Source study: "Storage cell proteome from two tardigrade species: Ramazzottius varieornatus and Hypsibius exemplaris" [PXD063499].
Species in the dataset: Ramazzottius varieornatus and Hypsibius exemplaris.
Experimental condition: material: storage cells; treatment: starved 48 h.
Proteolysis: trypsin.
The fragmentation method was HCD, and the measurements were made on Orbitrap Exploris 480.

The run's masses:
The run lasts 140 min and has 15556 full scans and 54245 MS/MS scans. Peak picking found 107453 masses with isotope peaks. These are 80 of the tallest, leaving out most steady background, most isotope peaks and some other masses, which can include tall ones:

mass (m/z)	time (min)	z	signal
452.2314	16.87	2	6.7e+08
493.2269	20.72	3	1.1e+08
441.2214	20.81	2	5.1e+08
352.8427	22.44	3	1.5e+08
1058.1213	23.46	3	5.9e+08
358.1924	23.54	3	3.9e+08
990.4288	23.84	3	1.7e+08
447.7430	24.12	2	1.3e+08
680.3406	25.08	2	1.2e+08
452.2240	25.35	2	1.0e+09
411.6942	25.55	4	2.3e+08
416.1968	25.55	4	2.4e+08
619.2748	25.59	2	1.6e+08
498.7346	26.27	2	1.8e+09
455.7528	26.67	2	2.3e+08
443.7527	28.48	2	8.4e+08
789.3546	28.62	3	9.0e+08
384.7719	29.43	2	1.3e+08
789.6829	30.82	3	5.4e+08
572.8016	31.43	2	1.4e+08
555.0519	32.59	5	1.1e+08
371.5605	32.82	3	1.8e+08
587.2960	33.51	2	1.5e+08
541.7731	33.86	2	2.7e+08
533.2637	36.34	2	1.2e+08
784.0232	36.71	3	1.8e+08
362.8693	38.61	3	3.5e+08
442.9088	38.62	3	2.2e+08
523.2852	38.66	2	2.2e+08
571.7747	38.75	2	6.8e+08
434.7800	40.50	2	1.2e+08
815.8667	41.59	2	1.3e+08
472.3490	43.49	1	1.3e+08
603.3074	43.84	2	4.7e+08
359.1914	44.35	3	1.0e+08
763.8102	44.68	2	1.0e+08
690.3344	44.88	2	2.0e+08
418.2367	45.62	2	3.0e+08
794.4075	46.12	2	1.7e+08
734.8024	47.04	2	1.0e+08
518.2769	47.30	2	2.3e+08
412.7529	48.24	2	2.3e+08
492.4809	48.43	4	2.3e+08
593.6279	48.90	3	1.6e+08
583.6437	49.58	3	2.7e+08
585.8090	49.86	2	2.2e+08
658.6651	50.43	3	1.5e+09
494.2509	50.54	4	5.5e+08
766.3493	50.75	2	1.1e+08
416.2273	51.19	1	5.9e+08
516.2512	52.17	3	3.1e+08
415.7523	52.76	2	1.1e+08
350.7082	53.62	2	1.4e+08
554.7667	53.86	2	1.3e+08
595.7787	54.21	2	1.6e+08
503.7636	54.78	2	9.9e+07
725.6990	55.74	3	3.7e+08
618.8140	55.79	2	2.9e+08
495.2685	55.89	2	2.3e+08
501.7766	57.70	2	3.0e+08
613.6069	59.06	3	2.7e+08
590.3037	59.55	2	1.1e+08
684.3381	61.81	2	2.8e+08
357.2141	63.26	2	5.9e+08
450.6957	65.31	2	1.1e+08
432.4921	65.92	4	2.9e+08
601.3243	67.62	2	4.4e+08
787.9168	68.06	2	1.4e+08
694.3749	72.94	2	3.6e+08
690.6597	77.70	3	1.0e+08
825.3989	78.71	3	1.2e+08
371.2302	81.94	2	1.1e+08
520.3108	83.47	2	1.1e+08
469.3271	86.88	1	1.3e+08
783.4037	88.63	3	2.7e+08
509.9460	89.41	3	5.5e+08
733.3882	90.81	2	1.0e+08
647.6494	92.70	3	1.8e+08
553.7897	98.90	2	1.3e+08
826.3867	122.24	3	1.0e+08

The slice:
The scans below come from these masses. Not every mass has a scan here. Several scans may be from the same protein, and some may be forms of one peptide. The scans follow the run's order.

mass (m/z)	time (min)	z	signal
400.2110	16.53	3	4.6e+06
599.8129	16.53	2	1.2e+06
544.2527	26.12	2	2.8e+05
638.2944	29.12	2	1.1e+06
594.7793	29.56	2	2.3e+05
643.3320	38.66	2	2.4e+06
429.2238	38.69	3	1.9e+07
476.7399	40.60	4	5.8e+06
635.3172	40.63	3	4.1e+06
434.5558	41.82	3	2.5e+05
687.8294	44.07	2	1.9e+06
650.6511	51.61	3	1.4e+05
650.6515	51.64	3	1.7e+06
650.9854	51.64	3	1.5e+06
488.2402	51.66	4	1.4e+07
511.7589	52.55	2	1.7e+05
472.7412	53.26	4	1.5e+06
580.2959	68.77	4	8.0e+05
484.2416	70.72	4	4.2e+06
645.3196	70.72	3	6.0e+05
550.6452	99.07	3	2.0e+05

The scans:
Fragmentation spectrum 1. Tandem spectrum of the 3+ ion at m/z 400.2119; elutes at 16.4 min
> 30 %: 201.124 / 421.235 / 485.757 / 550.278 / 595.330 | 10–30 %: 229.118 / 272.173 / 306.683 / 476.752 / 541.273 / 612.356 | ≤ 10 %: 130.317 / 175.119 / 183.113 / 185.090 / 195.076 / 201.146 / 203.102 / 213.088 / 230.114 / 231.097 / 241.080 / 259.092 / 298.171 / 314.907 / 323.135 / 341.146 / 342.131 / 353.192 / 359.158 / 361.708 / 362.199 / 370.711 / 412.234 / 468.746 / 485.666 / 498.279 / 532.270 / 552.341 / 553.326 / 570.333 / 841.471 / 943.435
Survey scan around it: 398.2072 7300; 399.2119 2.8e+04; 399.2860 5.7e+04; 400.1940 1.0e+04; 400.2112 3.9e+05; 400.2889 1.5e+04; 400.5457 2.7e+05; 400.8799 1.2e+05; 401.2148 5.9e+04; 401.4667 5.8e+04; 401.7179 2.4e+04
Interpreted peaks: 175.119 = y1 | 272.173 = y2 | 612.356 = y5 | 306.683 = y5²⁺ | 370.711 = y6²⁺ | 841.471 = y7 | 421.235 = y7²⁺ | 485.757 = y8²⁺ | 550.278 = y9²⁺ | 229.118 = b2 | 498.279 = y4-NH3 | 595.330 = y5-NH3 | 298.171 = y5-NH3²⁺ | 361.708 = y6-H2O²⁺ | 362.199 = y6-NH3²⁺ | 412.234 = y7-H2O²⁺ | 476.752 = y8-H2O²⁺ | 541.273 = y9-H2O²⁺ | 201.124 = a2 | 185.090 = int PS | 203.102 = int ET-CO | 213.088 = int ET-H2O | 230.114 = int TQ | 231.097 = int ET | 241.080 = int EE-H2O | 259.092 = int EE | 341.146 = int ETQ-H2O | 359.158 = int ETQ
Interpretation: VEETQPSRPR [99%]

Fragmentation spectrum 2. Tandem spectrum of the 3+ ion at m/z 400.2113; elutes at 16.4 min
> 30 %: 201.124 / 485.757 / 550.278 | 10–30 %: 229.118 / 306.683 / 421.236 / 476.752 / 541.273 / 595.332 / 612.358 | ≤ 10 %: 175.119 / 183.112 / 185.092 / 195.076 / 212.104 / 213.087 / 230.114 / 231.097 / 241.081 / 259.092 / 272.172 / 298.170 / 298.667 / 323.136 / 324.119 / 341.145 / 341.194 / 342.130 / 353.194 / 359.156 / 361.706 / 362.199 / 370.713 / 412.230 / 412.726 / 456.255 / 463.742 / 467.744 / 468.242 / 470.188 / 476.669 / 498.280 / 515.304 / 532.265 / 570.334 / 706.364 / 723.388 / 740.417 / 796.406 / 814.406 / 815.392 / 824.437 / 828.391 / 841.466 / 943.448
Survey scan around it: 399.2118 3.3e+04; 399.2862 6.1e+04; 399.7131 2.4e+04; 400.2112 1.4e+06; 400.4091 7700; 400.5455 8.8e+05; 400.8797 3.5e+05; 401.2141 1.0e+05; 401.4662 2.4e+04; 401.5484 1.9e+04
The same precursor as scan 1 and at about the same time. Recurring here: scan 1's y2, y5, y5²⁺, y6²⁺, y7, y7²⁺, y8²⁺ and y9²⁺.
Interpreted peaks: 175.119 = y1 | 272.172 = y2 | 515.304 = y4 | 612.358 = y5 | 306.683 = y5²⁺ | 740.417 = y6 | 370.713 = y6²⁺ | 841.466 = y7 | 421.236 = y7²⁺ | 485.757 = y8²⁺ | 550.278 = y9²⁺ | 229.118 = b2 | 498.280 = y4-NH3 | 595.332 = y5-NH3 | 298.170 = y5-NH3²⁺ | 723.388 = y6-NH3 | 361.706 = y6-H2O²⁺ | 362.199 = y6-NH3²⁺ | 824.437 = y7-NH3 | 412.230 = y7-H2O²⁺ | 412.726 = y7-NH3²⁺ | 476.752 = y8-H2O²⁺ | 541.273 = y9-H2O²⁺ | 201.124 = a2 | 185.092 = int PS | 212.104 = int TQ-H2O | 213.087 = int ET-H2O | 230.114 = int TQ | 231.097 = int ET | 241.081 = int EE-H2O | 259.092 = int EE | 341.145 = int ETQ-H2O | 341.194 = int PSR | 359.156 = int ETQ
Interpretation: VEETQPSRPR [99%]

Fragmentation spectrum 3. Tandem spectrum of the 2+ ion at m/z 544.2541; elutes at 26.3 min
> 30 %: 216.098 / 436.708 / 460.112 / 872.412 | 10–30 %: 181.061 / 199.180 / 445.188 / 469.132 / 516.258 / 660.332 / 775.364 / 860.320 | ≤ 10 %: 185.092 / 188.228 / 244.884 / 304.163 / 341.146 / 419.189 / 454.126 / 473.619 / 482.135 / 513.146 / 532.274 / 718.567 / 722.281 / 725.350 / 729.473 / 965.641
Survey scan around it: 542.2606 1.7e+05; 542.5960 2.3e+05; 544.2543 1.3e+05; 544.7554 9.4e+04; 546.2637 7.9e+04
Interpreted peaks: 304.163 = y2 | 419.189 = y3 | 532.274 = y4 | 660.332 = y5 | 775.364 = y6 | 872.412 = y7 | 436.708 = y7²⁺ | 216.098 = b2 | 341.146 = int QPD
Interpretation: SQPDQIDRE [99%]

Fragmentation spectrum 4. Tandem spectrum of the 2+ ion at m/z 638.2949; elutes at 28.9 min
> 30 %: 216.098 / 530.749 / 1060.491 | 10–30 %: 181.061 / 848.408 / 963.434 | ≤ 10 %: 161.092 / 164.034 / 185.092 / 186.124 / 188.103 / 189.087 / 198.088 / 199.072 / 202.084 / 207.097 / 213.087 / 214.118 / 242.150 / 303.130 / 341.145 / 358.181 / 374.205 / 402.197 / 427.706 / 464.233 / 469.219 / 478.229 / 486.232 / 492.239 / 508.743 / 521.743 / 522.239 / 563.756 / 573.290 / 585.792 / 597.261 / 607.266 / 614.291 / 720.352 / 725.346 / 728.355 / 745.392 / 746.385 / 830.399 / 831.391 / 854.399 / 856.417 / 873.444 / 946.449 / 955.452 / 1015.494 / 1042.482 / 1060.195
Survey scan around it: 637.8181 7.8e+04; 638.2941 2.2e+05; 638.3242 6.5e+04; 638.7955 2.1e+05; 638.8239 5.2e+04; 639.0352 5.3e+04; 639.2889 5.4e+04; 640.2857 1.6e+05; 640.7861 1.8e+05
Relative to scan 3, the neutral mass is about 188.08 Da heavier. Recurring here: scan 3's b2. Shifted by that mass: that scan's y2 to 492.239 (y4 here), y3 to 607.266 (y5 here), y4 to 720.352 (y6 here), y5 to 848.408 (y7 here), y6 to 963.434 (y8 here).
Interpreted peaks: 207.097 = y2 | 492.239 = y4 | 607.266 = y5 | 720.352 = y6 | 848.408 = y7 | 963.434 = y8 | 1060.491 = y9 | 530.749 = y9²⁺ | 216.098 = b2 | 189.087 = y2-H2O | 830.399 = y7-H2O | 831.391 = y7-NH3 | 1042.482 = y9-H2O | 521.743 = y9-H2O²⁺ | 522.239 = y9-NH3²⁺ | 198.088 = b2-H2O | 199.072 = b2-NH3 | 188.103 = a2 | 185.092 = int PD-CO | 213.087 = int PD | 242.150 = int QI | 341.145 = int QPD
Interpretation: SQPDQIDRETS [99%]

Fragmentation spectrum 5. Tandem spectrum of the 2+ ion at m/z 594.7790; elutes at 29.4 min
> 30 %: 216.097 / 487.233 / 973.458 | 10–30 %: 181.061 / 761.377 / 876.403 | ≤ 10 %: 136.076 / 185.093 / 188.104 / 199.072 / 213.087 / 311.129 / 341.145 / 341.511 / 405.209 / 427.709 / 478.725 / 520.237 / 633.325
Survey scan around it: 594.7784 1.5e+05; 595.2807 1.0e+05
Compared with scan 4, this peptide measures about 87.03 Da lighter. Shared peaks include that scan's b2. Moved by the same mass: that scan's y4 to 405.209 (y3 here), y5 to 520.237 (y4 here), y6 to 633.325 (y5 here), y7 to 761.377 (y6 here), y8 to 876.403 (y7 here).
Interpreted peaks: 405.209 = y3 | 520.237 = y4 | 633.325 = y5 | 761.377 = y6 | 876.403 = y7 | 973.458 = y8 | 487.233 = y8²⁺ | 216.097 = b2 | 478.725 = y8-NH3²⁺ | 199.072 = b2-NH3 | 188.104 = a2 | 185.093 = int PD-CO | 213.087 = int PD | 341.145 = int QPD
Interpretation: SQPDQIDRET [99%]

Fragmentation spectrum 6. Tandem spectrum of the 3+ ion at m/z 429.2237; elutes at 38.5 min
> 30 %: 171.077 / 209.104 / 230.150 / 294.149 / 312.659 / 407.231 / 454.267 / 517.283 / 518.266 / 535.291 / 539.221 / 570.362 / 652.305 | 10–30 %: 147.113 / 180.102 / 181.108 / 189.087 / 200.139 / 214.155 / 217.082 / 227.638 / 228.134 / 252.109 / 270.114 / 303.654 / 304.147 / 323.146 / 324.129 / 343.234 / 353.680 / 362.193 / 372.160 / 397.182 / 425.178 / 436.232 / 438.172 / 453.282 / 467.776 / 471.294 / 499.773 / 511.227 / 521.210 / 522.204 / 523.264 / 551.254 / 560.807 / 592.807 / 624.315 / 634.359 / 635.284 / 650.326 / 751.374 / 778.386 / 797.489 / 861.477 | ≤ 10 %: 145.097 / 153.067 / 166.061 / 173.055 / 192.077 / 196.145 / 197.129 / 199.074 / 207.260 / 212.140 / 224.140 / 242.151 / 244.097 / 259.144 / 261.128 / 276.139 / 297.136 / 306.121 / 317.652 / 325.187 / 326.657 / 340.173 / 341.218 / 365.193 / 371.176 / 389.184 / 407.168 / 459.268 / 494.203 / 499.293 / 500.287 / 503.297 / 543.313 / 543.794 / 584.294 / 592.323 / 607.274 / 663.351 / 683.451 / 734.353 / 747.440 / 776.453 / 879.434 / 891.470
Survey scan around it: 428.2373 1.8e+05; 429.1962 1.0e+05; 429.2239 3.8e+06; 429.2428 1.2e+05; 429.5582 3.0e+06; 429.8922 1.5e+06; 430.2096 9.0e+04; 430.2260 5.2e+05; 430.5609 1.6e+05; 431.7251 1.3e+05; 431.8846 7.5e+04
Interpreted peaks: 147.113 = y1 | 294.149 = y2 | 407.231 = y3 | 535.291 = y4 | 634.359 = y5 | 747.440 = y6 | 499.773 = y8²⁺ | 592.807 = y10²⁺ | 217.082 = b2 | 425.178 = b4 | 539.221 = b5 | 270.114 = b5²⁺ | 652.305 = b6 | 326.657 = b6²⁺ | 751.374 = b7 | 879.434 = b8 | 230.150 = y2-CH4SO | 276.139 = y2-H2O | 343.234 = y3-CH4SO | 471.294 = y4-CH4SO | 517.283 = y4-H2O | 518.266 = y4-NH3 | 570.362 = y5-CH4SO | 797.489 = y7-CH4SO | 467.776 = y8-CH4SO²⁺ | 560.807 = y10-CH4SO²⁺ | 584.294 = y10-NH3²⁺ | 199.074 = b2-H2O | 407.168 = b4-H2O | 521.210 = b5-H2O | 635.284 = b6-NH3 | 317.652 = b6-H2O²⁺ | 734.353 = b7-NH3 | 189.087 = a2 | 397.182 = a4 | 511.227 = a5 | 181.108 = int AH-CO | 200.139 = int NI-CO | 209.104 = int AH | 214.155 = int QI-CO | 228.134 = int NI | 242.151 = int QI | 252.109 = int HN | 261.128 = int IM[Oxidation] | 323.146 = int AHN | 324.129 = int DAH | 341.218 = int IVQ | 365.193 = int HNI | 389.184 = int QIM[Oxidation] | 436.232 = int AHNI | 438.172 = int DAHN
Interpretation: TDAHNIVQIM[Oxidation]K [99%]

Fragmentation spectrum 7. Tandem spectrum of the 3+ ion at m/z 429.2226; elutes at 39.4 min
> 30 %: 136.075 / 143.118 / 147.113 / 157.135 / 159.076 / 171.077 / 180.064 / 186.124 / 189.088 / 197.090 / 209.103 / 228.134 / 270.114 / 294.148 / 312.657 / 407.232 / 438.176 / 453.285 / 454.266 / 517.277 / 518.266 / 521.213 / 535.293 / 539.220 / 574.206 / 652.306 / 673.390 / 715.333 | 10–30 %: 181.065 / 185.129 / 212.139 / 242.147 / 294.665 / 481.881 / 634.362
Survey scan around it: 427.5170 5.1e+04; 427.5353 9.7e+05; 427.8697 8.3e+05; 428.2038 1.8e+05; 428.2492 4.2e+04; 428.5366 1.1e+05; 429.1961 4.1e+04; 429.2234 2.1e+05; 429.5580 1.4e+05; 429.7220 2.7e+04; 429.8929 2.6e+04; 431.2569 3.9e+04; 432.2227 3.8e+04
Same precursor as scan 6. Shared peaks include that scan's b5, b5²⁺, b6, y1, y2, y3, y4 and y5.
Interpreted peaks: 147.113 = y1 | 294.148 = y2 | 407.232 = y3 | 535.293 = y4 | 634.362 = y5 | 539.220 = b5 | 270.114 = b5²⁺ | 652.306 = b6 | 517.277 = y4-H2O | 518.266 = y4-NH3 | 521.213 = b5-H2O | 189.088 = a2 | 438.176 = int DAHN
Interpretation: TDAHNIVQIM[Oxidation]K [99%]

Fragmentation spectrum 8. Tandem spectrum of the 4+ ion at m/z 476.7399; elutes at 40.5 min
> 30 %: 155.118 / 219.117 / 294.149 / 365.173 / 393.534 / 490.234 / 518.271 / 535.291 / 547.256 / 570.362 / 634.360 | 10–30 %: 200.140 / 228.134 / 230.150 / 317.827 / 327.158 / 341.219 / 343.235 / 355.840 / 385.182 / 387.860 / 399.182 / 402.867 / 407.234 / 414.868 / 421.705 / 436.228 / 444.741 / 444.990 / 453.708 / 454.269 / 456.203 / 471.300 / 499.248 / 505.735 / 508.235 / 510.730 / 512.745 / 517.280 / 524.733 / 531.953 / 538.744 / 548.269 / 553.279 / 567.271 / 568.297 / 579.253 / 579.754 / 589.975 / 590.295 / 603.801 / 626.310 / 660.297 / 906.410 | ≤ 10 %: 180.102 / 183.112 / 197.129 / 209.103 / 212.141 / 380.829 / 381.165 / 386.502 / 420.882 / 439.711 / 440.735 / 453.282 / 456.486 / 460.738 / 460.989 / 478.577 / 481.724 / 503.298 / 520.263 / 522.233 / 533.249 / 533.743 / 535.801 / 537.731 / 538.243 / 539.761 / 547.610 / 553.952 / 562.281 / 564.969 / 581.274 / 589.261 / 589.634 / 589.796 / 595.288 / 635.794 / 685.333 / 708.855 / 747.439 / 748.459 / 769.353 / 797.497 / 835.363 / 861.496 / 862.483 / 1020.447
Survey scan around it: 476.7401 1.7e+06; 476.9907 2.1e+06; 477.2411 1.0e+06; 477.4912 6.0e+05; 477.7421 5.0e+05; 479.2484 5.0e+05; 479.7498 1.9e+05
Compared with scan 6, this peptide measures about 618.28 Da heavier. The peaks in common include scan 6's y2, y3, y4, y5 and y6. Moved by the same mass, divided by the ion's charge: scan 6's b2 to 835.363 (b7 here), b5²⁺ to 579.253 (b10²⁺ here), b6²⁺ to 635.794 (b11²⁺ here).
Interpreted peaks: 294.149 = y2 | 407.234 = y3 | 535.291 = y4 | 634.360 = y5 | 747.439 = y6 | 861.496 = y7 | 553.279 = y14³⁺ | 835.363 = b7 | 906.410 = b8 | 453.708 = b8²⁺ | 522.233 = b9²⁺ | 579.253 = b10²⁺ | 386.502 = b10³⁺ | 635.794 = b11²⁺ | 685.333 = b12²⁺ | 230.150 = y2-CH4SO | 343.235 = y3-CH4SO | 517.280 = y4-H2O | 518.271 = y4-NH3 | 570.362 = y5-CH4SO | 183.112 = b2-CH4SO | 219.117 = a2 | 460.738 = parent-CH4SO⁴⁺ | 341.219 = int IVQ | 436.228 = int AHNI | 460.989 = parent-CH4SO⁴⁺ M+1 | 579.754 = b10²⁺ M+1
Interpretation: M[Oxidation]VTDRTDAHNIVQIM[Oxidation]K [99%]

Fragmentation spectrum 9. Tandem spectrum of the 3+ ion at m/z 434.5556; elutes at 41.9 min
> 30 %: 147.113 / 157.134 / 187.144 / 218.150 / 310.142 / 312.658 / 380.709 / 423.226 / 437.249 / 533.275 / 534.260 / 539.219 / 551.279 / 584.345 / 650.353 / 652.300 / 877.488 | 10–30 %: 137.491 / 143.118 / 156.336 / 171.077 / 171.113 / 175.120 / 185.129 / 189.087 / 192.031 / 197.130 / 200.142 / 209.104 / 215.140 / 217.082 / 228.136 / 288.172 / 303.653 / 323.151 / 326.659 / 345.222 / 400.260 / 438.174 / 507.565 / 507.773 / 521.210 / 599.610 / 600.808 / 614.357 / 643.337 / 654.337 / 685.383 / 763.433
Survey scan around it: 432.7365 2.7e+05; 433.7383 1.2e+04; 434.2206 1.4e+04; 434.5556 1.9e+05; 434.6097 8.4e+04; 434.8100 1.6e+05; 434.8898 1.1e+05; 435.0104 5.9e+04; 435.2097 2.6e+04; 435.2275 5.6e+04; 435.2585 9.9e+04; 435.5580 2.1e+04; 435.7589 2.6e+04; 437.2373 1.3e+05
Relative to scan 6, this peptide measures about 16.00 Da heavier. The peaks in common include that scan's b2, b5, b6, b6²⁺ and y1. Shifted by that mass: that scan's y2 to 310.142, y3 to 423.226, y4 to 551.279, y5 to 650.353, y6 to 763.433.
Interpreted peaks: 147.113 = y1 | 310.142 = y2 | 423.226 = y3 | 551.279 = y4 | 650.353 = y5 | 763.433 = y6 | 877.488 = y7 | 507.773 = y8²⁺ | 600.808 = y10²⁺ | 217.082 = b2 | 539.219 = b5 | 652.300 = b6 | 326.659 = b6²⁺ | 533.275 = y4-H2O | 534.260 = y4-NH3 | 521.210 = b5-H2O | 189.087 = a2 | 209.104 = int AH | 228.136 = int NI | 438.174 = int DAHN
Interpretation: TDAHNIVQIM[Dioxidation]K [90%]

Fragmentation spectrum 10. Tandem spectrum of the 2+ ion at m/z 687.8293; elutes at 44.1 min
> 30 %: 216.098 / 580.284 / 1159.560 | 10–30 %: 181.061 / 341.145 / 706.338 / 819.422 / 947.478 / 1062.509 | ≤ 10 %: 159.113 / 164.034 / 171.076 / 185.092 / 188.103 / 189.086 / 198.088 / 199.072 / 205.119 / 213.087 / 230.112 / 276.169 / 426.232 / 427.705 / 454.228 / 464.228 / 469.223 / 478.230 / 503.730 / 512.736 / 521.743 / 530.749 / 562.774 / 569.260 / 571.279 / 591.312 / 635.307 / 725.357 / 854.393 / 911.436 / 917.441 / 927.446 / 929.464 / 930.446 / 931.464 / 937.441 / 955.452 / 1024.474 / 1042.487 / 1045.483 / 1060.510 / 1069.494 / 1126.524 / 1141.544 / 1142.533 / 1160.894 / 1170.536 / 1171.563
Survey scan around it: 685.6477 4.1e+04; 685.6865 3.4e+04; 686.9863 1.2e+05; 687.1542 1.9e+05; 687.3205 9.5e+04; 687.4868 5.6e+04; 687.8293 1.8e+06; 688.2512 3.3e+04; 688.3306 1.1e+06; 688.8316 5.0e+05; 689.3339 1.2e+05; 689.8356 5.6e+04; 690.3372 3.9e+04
Against scan 4, the neutral mass is about 99.07 Da heavier. Shared peaks include scan 4's b2. Moved by the same mass: that scan's y4 to 591.312 (y5 here), y5 to 706.338 (y6 here), y6 to 819.422 (y7 here), y7 to 947.478 (y8 here), y8 to 1062.509 (y9 here).
Interpreted peaks: 205.119 = y2 | 591.312 = y5 | 706.338 = y6 | 819.422 = y7 | 947.478 = y8 | 1062.509 = y9 | 1159.560 = y10 | 580.284 = y10²⁺ | 216.098 = b2 | 1069.494 = b9 | 1170.536 = b10 | 929.464 = y8-H2O | 930.446 = y8-NH3 | 1045.483 = y9-NH3 | 1141.544 = y10-H2O | 1142.533 = y10-NH3 | 571.279 = y10-H2O²⁺ | 635.307 = y11-H2O²⁺ | 198.088 = b2-H2O | 199.072 = b2-NH3 | 188.103 = a2 | 171.076 = int TS-H2O | 185.092 = int PD-CO | 189.086 = int TS | 213.087 = int PD | 341.145 = int QPD | 454.228 = int PDQI | 569.260 = int PDQID | 725.357 = int PDQIDR
Interpretation: SQPDQIDRETSV [99%]

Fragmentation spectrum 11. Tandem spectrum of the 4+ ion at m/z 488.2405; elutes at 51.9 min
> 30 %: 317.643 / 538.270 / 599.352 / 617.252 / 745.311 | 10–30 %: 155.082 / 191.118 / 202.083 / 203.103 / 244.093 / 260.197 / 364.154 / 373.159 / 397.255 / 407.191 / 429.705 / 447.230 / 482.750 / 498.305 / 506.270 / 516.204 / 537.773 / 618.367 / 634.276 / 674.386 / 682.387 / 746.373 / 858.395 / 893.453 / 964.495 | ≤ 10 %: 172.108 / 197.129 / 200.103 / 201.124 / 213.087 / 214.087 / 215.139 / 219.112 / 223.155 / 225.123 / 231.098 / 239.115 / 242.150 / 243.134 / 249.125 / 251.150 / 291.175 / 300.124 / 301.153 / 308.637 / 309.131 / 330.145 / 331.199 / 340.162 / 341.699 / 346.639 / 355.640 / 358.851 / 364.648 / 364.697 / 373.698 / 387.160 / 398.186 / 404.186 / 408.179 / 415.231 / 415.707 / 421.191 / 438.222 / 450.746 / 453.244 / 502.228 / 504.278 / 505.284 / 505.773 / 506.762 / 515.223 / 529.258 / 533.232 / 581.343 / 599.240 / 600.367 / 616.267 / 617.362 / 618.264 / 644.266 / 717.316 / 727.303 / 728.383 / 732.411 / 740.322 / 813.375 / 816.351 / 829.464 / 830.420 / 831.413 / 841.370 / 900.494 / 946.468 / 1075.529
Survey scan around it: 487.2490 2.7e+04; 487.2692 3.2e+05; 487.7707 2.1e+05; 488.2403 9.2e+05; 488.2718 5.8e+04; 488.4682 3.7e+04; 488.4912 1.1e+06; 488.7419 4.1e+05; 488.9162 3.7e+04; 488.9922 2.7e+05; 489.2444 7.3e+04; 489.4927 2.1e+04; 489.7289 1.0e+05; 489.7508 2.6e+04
Interpreted peaks: 260.197 = y2 | 397.255 = y3 | 498.305 = y4 | 599.352 = y5 | 373.698 = y6²⁺ | 893.453 = y7 | 447.230 = y7²⁺ | 964.495 = y8 | 482.750 = y8²⁺ | 231.098 = b2 | 502.228 = b4 | 617.252 = b5 | 309.131 = b5²⁺ | 745.311 = b6 | 373.159 = b6²⁺ | 858.395 = b7 | 429.705 = b7²⁺ | 581.343 = y5-H2O | 291.175 = y5-H2O²⁺ | 682.387 = y6-CH4SO | 728.383 = y6-H2O | 341.699 = y6-CH4SO²⁺ | 364.697 = y6-H2O²⁺ | 415.231 = y7-CH4SO²⁺ | 438.222 = y7-H2O²⁺ | 900.494 = y8-CH4SO | 1075.529 = y9-NH3 | 537.773 = y9-H2O²⁺ | 538.270 = y9-NH3²⁺ | 213.087 = b2-H2O | 599.240 = b5-H2O | 300.124 = b5-H2O²⁺ | 727.303 = b6-H2O | 364.154 = b6-H2O²⁺ | 364.648 = b6-NH3²⁺ | 841.370 = b7-NH3 | 421.191 = b7-NH3²⁺ | 203.103 = a2 | 717.316 = a6 | 172.108 = int QA-CO | 191.118 = int AF-CO | 200.103 = int QA | 219.112 = int AF | 223.155 = int HI-CO | 239.115 = int TH | 242.150 = int QL | 244.093 = int DQ | 251.150 = int HI | 340.162 = int TTH | 387.160 = int RDD | 453.244 = int TTHI | 515.223 = int RDDQ | 516.204 = int ERDD
Interpretation: TERDDQLQAFM[Oxidation]TTHIK [99%]

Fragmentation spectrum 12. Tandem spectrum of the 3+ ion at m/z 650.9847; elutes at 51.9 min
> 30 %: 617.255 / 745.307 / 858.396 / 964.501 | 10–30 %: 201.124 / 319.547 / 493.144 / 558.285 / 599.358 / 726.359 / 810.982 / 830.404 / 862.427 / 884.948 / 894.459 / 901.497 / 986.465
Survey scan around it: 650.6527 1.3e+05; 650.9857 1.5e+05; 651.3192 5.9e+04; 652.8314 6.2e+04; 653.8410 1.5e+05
Interpreted peaks: 599.358 = y5 | 964.501 = y8 | 617.255 = b5 | 745.307 = b6 | 858.396 = b7 | 986.465 = b8 | 830.404 = a7
Interpretation: TERDDQLQAFM[Oxidation]TTHIK with an M+1 precursor [90%]

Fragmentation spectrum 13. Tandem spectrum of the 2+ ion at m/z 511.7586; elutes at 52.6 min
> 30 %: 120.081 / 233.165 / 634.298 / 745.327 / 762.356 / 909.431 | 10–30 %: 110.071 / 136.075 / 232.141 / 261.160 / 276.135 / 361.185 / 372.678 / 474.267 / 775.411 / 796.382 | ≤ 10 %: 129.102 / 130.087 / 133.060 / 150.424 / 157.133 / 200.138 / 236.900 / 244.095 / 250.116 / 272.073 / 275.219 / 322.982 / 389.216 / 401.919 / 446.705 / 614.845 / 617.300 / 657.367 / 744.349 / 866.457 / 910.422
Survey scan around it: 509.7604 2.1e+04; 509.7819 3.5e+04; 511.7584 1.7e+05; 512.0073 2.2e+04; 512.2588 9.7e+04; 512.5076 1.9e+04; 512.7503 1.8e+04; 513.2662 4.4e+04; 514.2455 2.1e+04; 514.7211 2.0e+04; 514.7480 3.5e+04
Interpreted peaks: 232.141 = y2 | 361.185 = y3 | 474.267 = y4 | 634.298 = y5 | 762.356 = y6 | 909.431 = y7 | 261.160 = b2 | 389.216 = b3 | 744.349 = y6-H2O | 745.327 = y6-NH3 | 372.678 = y6-H2O²⁺ | 446.705 = y7-NH3²⁺ | 233.165 = a2 | 276.135 = int FQ | 120.081 = imm. F
Interpretation: IFQC[Carbamidomethyl]IEGR [99%]

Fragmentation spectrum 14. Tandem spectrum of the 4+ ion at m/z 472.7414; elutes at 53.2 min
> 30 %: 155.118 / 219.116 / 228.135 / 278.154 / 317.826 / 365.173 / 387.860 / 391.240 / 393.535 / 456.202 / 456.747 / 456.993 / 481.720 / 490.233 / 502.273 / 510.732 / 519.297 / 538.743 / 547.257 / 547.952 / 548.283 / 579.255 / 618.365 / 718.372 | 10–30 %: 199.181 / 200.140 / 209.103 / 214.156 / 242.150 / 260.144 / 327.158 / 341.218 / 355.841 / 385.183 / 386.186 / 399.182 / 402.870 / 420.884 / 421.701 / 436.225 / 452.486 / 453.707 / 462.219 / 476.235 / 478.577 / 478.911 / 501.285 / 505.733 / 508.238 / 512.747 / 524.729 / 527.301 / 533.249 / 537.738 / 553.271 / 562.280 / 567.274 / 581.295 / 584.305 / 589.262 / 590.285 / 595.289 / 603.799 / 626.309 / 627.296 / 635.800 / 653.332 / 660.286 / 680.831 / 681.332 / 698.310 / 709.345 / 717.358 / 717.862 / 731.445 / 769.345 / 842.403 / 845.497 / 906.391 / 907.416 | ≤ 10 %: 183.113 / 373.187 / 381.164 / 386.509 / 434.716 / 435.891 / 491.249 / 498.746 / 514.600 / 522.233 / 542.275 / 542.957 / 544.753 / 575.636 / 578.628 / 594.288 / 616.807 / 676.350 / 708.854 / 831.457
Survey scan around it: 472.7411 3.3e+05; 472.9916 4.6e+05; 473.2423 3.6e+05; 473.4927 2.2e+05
Relative to scan 8, the neutral mass is about 15.99 Da lighter. The peaks in common include scan 8's b8, b8²⁺, b9²⁺, b10²⁺, b10³⁺ and b11²⁺. Moved by the same mass: that scan's y2 to 278.154, y3 to 391.240, y4 to 519.297, y5 to 618.365, y6 to 731.445.
Interpreted peaks: 278.154 = y2 | 391.240 = y3 | 519.297 = y4 | 618.365 = y5 | 731.445 = y6 | 845.497 = y7 | 527.301 = y9²⁺ | 547.952 = y14³⁺ | 906.391 = b8 | 453.707 = b8²⁺ | 522.233 = b9²⁺ | 579.255 = b10²⁺ | 386.509 = b10³⁺ | 635.800 = b11²⁺ | 260.144 = y2-H2O | 501.285 = y4-H2O | 502.273 = y4-NH3 | 183.113 = b2-CH4SO | 842.403 = b8-CH4SO | 219.116 = a2 | 341.218 = int IVQ | 373.187 = int TDR | 548.283 = y14³⁺ M+1
Interpretation: M[Oxidation]VTDRTDAHNIVQIMK [99%]

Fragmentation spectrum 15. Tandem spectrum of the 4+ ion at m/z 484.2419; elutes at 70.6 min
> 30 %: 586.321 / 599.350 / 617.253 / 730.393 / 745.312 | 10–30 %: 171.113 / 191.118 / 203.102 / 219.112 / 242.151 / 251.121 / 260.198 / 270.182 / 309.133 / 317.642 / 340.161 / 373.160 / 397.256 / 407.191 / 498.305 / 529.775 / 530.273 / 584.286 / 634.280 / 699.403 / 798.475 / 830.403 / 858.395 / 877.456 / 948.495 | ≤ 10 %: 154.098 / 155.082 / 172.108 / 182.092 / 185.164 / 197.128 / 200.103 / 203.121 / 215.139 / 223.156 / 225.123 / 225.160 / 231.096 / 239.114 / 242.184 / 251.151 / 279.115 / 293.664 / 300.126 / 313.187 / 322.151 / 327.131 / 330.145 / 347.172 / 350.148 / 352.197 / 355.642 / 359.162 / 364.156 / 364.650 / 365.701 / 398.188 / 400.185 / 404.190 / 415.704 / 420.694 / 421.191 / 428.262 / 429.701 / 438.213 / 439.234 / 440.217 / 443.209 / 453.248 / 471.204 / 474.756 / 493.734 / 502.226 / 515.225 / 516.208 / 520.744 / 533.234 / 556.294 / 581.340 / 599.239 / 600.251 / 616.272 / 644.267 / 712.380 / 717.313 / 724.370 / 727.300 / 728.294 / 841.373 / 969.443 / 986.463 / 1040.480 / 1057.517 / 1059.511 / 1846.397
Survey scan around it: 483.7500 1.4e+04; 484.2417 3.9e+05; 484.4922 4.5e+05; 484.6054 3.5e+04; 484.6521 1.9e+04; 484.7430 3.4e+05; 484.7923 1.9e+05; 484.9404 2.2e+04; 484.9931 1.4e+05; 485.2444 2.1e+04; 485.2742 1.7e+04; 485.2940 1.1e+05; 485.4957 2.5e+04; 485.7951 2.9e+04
Compared with scan 11, the neutral mass is about 15.99 Da lighter. Shared peaks include that scan's b6, b6²⁺, b7, b7²⁺, y2, y3, y4 and y5. Shifted by that mass, divided by the ion's charge: scan 11's y6²⁺ to 365.701, y7 to 877.456, y7²⁺ to 439.234, y8 to 948.495, y8²⁺ to 474.756.
Interpreted peaks: 260.198 = y2 | 397.256 = y3 | 498.305 = y4 | 599.350 = y5 | 730.393 = y6 | 365.701 = y6²⁺ | 877.456 = y7 | 439.234 = y7²⁺ | 948.495 = y8 | 474.756 = y8²⁺ | 231.096 = b2 | 502.226 = b4 | 617.253 = b5 | 309.133 = b5²⁺ | 745.312 = b6 | 373.160 = b6²⁺ | 858.395 = b7 | 429.701 = b7²⁺ | 986.463 = b8 | 493.734 = b8²⁺ | 581.340 = y5-H2O | 712.380 = y6-H2O | 529.775 = y9-H2O²⁺ | 530.273 = y9-NH3²⁺ | 586.321 = y10-H2O²⁺ | 599.239 = b5-H2O | 300.126 = b5-H2O²⁺ | 727.300 = b6-H2O | 728.294 = b6-NH3 | 364.156 = b6-H2O²⁺ | 364.650 = b6-NH3²⁺ | 841.373 = b7-NH3 | 420.694 = b7-H2O²⁺ | 421.191 = b7-NH3²⁺ | 969.443 = b8-NH3 | 1040.480 = b9-NH3 | 520.744 = b9-NH3²⁺ | 203.102 = a2 | 717.313 = a6 | 830.403 = a7 | 172.108 = int QA-CO | 191.118 = int AF-CO | 200.103 = int QA | 219.112 = int AF | 223.156 = int HI-CO | 239.114 = int TH | 242.151 = int QL | 251.121 = int FM-CO | 251.151 = int HI | 279.115 = int FM | 313.187 = int LQA | 322.151 = int TTH-H2O | 340.161 = int TTH | 347.172 = int QAF | 352.197 = int THI | 453.248 = int TTHI | 471.204 = int MTTH | 515.225 = int RDDQ | 516.208 = int ERDD
Interpretation: TERDDQLQAFMTTHIK [99%]

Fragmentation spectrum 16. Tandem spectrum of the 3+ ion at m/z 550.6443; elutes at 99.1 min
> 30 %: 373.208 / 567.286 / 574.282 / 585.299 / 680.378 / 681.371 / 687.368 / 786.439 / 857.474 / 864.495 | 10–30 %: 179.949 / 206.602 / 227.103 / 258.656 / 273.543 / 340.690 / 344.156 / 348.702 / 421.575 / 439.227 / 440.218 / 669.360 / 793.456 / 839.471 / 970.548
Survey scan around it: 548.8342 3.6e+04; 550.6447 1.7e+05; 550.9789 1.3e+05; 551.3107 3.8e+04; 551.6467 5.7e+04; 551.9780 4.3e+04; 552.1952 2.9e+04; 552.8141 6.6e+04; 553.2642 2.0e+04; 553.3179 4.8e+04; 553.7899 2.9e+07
Interpreted peaks: 373.208 = y3 | 574.282 = y5 | 687.368 = y6 | 786.439 = y7 | 857.474 = y8 | 970.548 = y9 | 439.227 = b4 | 567.286 = b5 | 680.378 = b6 | 793.456 = b7 | 864.495 = b8 | 669.360 = y6-H2O | 839.471 = y8-H2O | 227.103 = int PE
Interpretation: QIS[Dehydrated]QQLLAVLSNPEK [25%]; something unlisted [75%]

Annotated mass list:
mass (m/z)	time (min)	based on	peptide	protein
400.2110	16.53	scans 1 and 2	VEETQPSRPR	Vitellogenin domain-containing protein (A0A1D1UL60)
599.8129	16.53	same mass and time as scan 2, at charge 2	VEETQPSRPR	Vitellogenin domain-containing protein (A0A1D1UL60)
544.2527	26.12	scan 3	SQPDQIDRE	Vitellogenin domain-containing protein (A0A1D1UL60)
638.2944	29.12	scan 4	SQPDQIDRETS	Vitellogenin domain-containing protein (A0A1D1UL60)
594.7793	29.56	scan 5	SQPDQIDRET	Vitellogenin domain-containing protein (A0A1D1UL60)
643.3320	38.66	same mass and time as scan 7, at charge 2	TDAHNIVQIM[Oxidation]K	Vitellogenin domain-containing protein (A0A1D1UL60)
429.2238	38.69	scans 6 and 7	TDAHNIVQIM[Oxidation]K	Vitellogenin domain-containing protein (A0A1D1UL60)
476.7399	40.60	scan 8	M[Oxidation]VTDRTDAHNIVQIM[Oxidation]K	Vitellogenin domain-containing protein (A0A1D1UL60)
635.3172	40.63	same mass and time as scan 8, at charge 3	M[Oxidation]VTDRTDAHNIVQIM[Oxidation]K	Vitellogenin domain-containing protein (A0A1D1UL60)
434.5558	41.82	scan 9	TDAHNIVQIM[Dioxidation]K	Vitellogenin domain-containing protein (A0A1D1UL60)
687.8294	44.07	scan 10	SQPDQIDRETSV	Vitellogenin domain-containing protein (A0A1D1UL60)
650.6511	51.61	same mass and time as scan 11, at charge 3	TERDDQLQAFM[Oxidation]TTHIK	Vitellogenin domain-containing protein (A0A1D1UL60)
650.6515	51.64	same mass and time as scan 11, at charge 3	TERDDQLQAFM[Oxidation]TTHIK	Vitellogenin domain-containing protein (A0A1D1UL60)
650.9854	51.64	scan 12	TERDDQLQAFM[Oxidation]TTHIK with an M+1 precursor	Vitellogenin domain-containing protein (A0A1D1UL60)
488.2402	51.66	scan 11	TERDDQLQAFM[Oxidation]TTHIK	Vitellogenin domain-containing protein (A0A1D1UL60)
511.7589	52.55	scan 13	IFQC[Carbamidomethyl]IEGR	Vitellogenin domain-containing protein (A0A1D1UL60)
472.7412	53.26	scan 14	M[Oxidation]VTDRTDAHNIVQIMK	Vitellogenin domain-containing protein (A0A1D1UL60)
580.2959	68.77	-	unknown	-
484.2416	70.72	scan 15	TERDDQLQAFMTTHIK	Vitellogenin domain-containing protein (A0A1D1UL60)
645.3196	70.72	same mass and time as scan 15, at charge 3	TERDDQLQAFMTTHIK	Vitellogenin domain-containing protein (A0A1D1UL60)
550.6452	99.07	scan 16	QIS[Dehydrated]QQLLAVLSNPEK (only a guess)	Vitellogenin domain-containing protein (A0A1D1UL60), if the peptide is right

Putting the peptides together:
- Scans 1, 2, 3, 4, 5, 6, 7, 8, 9, 10, 11, 12, 13, 14 and 15: 9 peptides of Vitellogenin domain-containing protein (RvY_01091-1, A0A1D1UL60). These scans cover residues 550-571, 607-614 and 665-696 of its 3233 residues. Scan 16 may belong here too.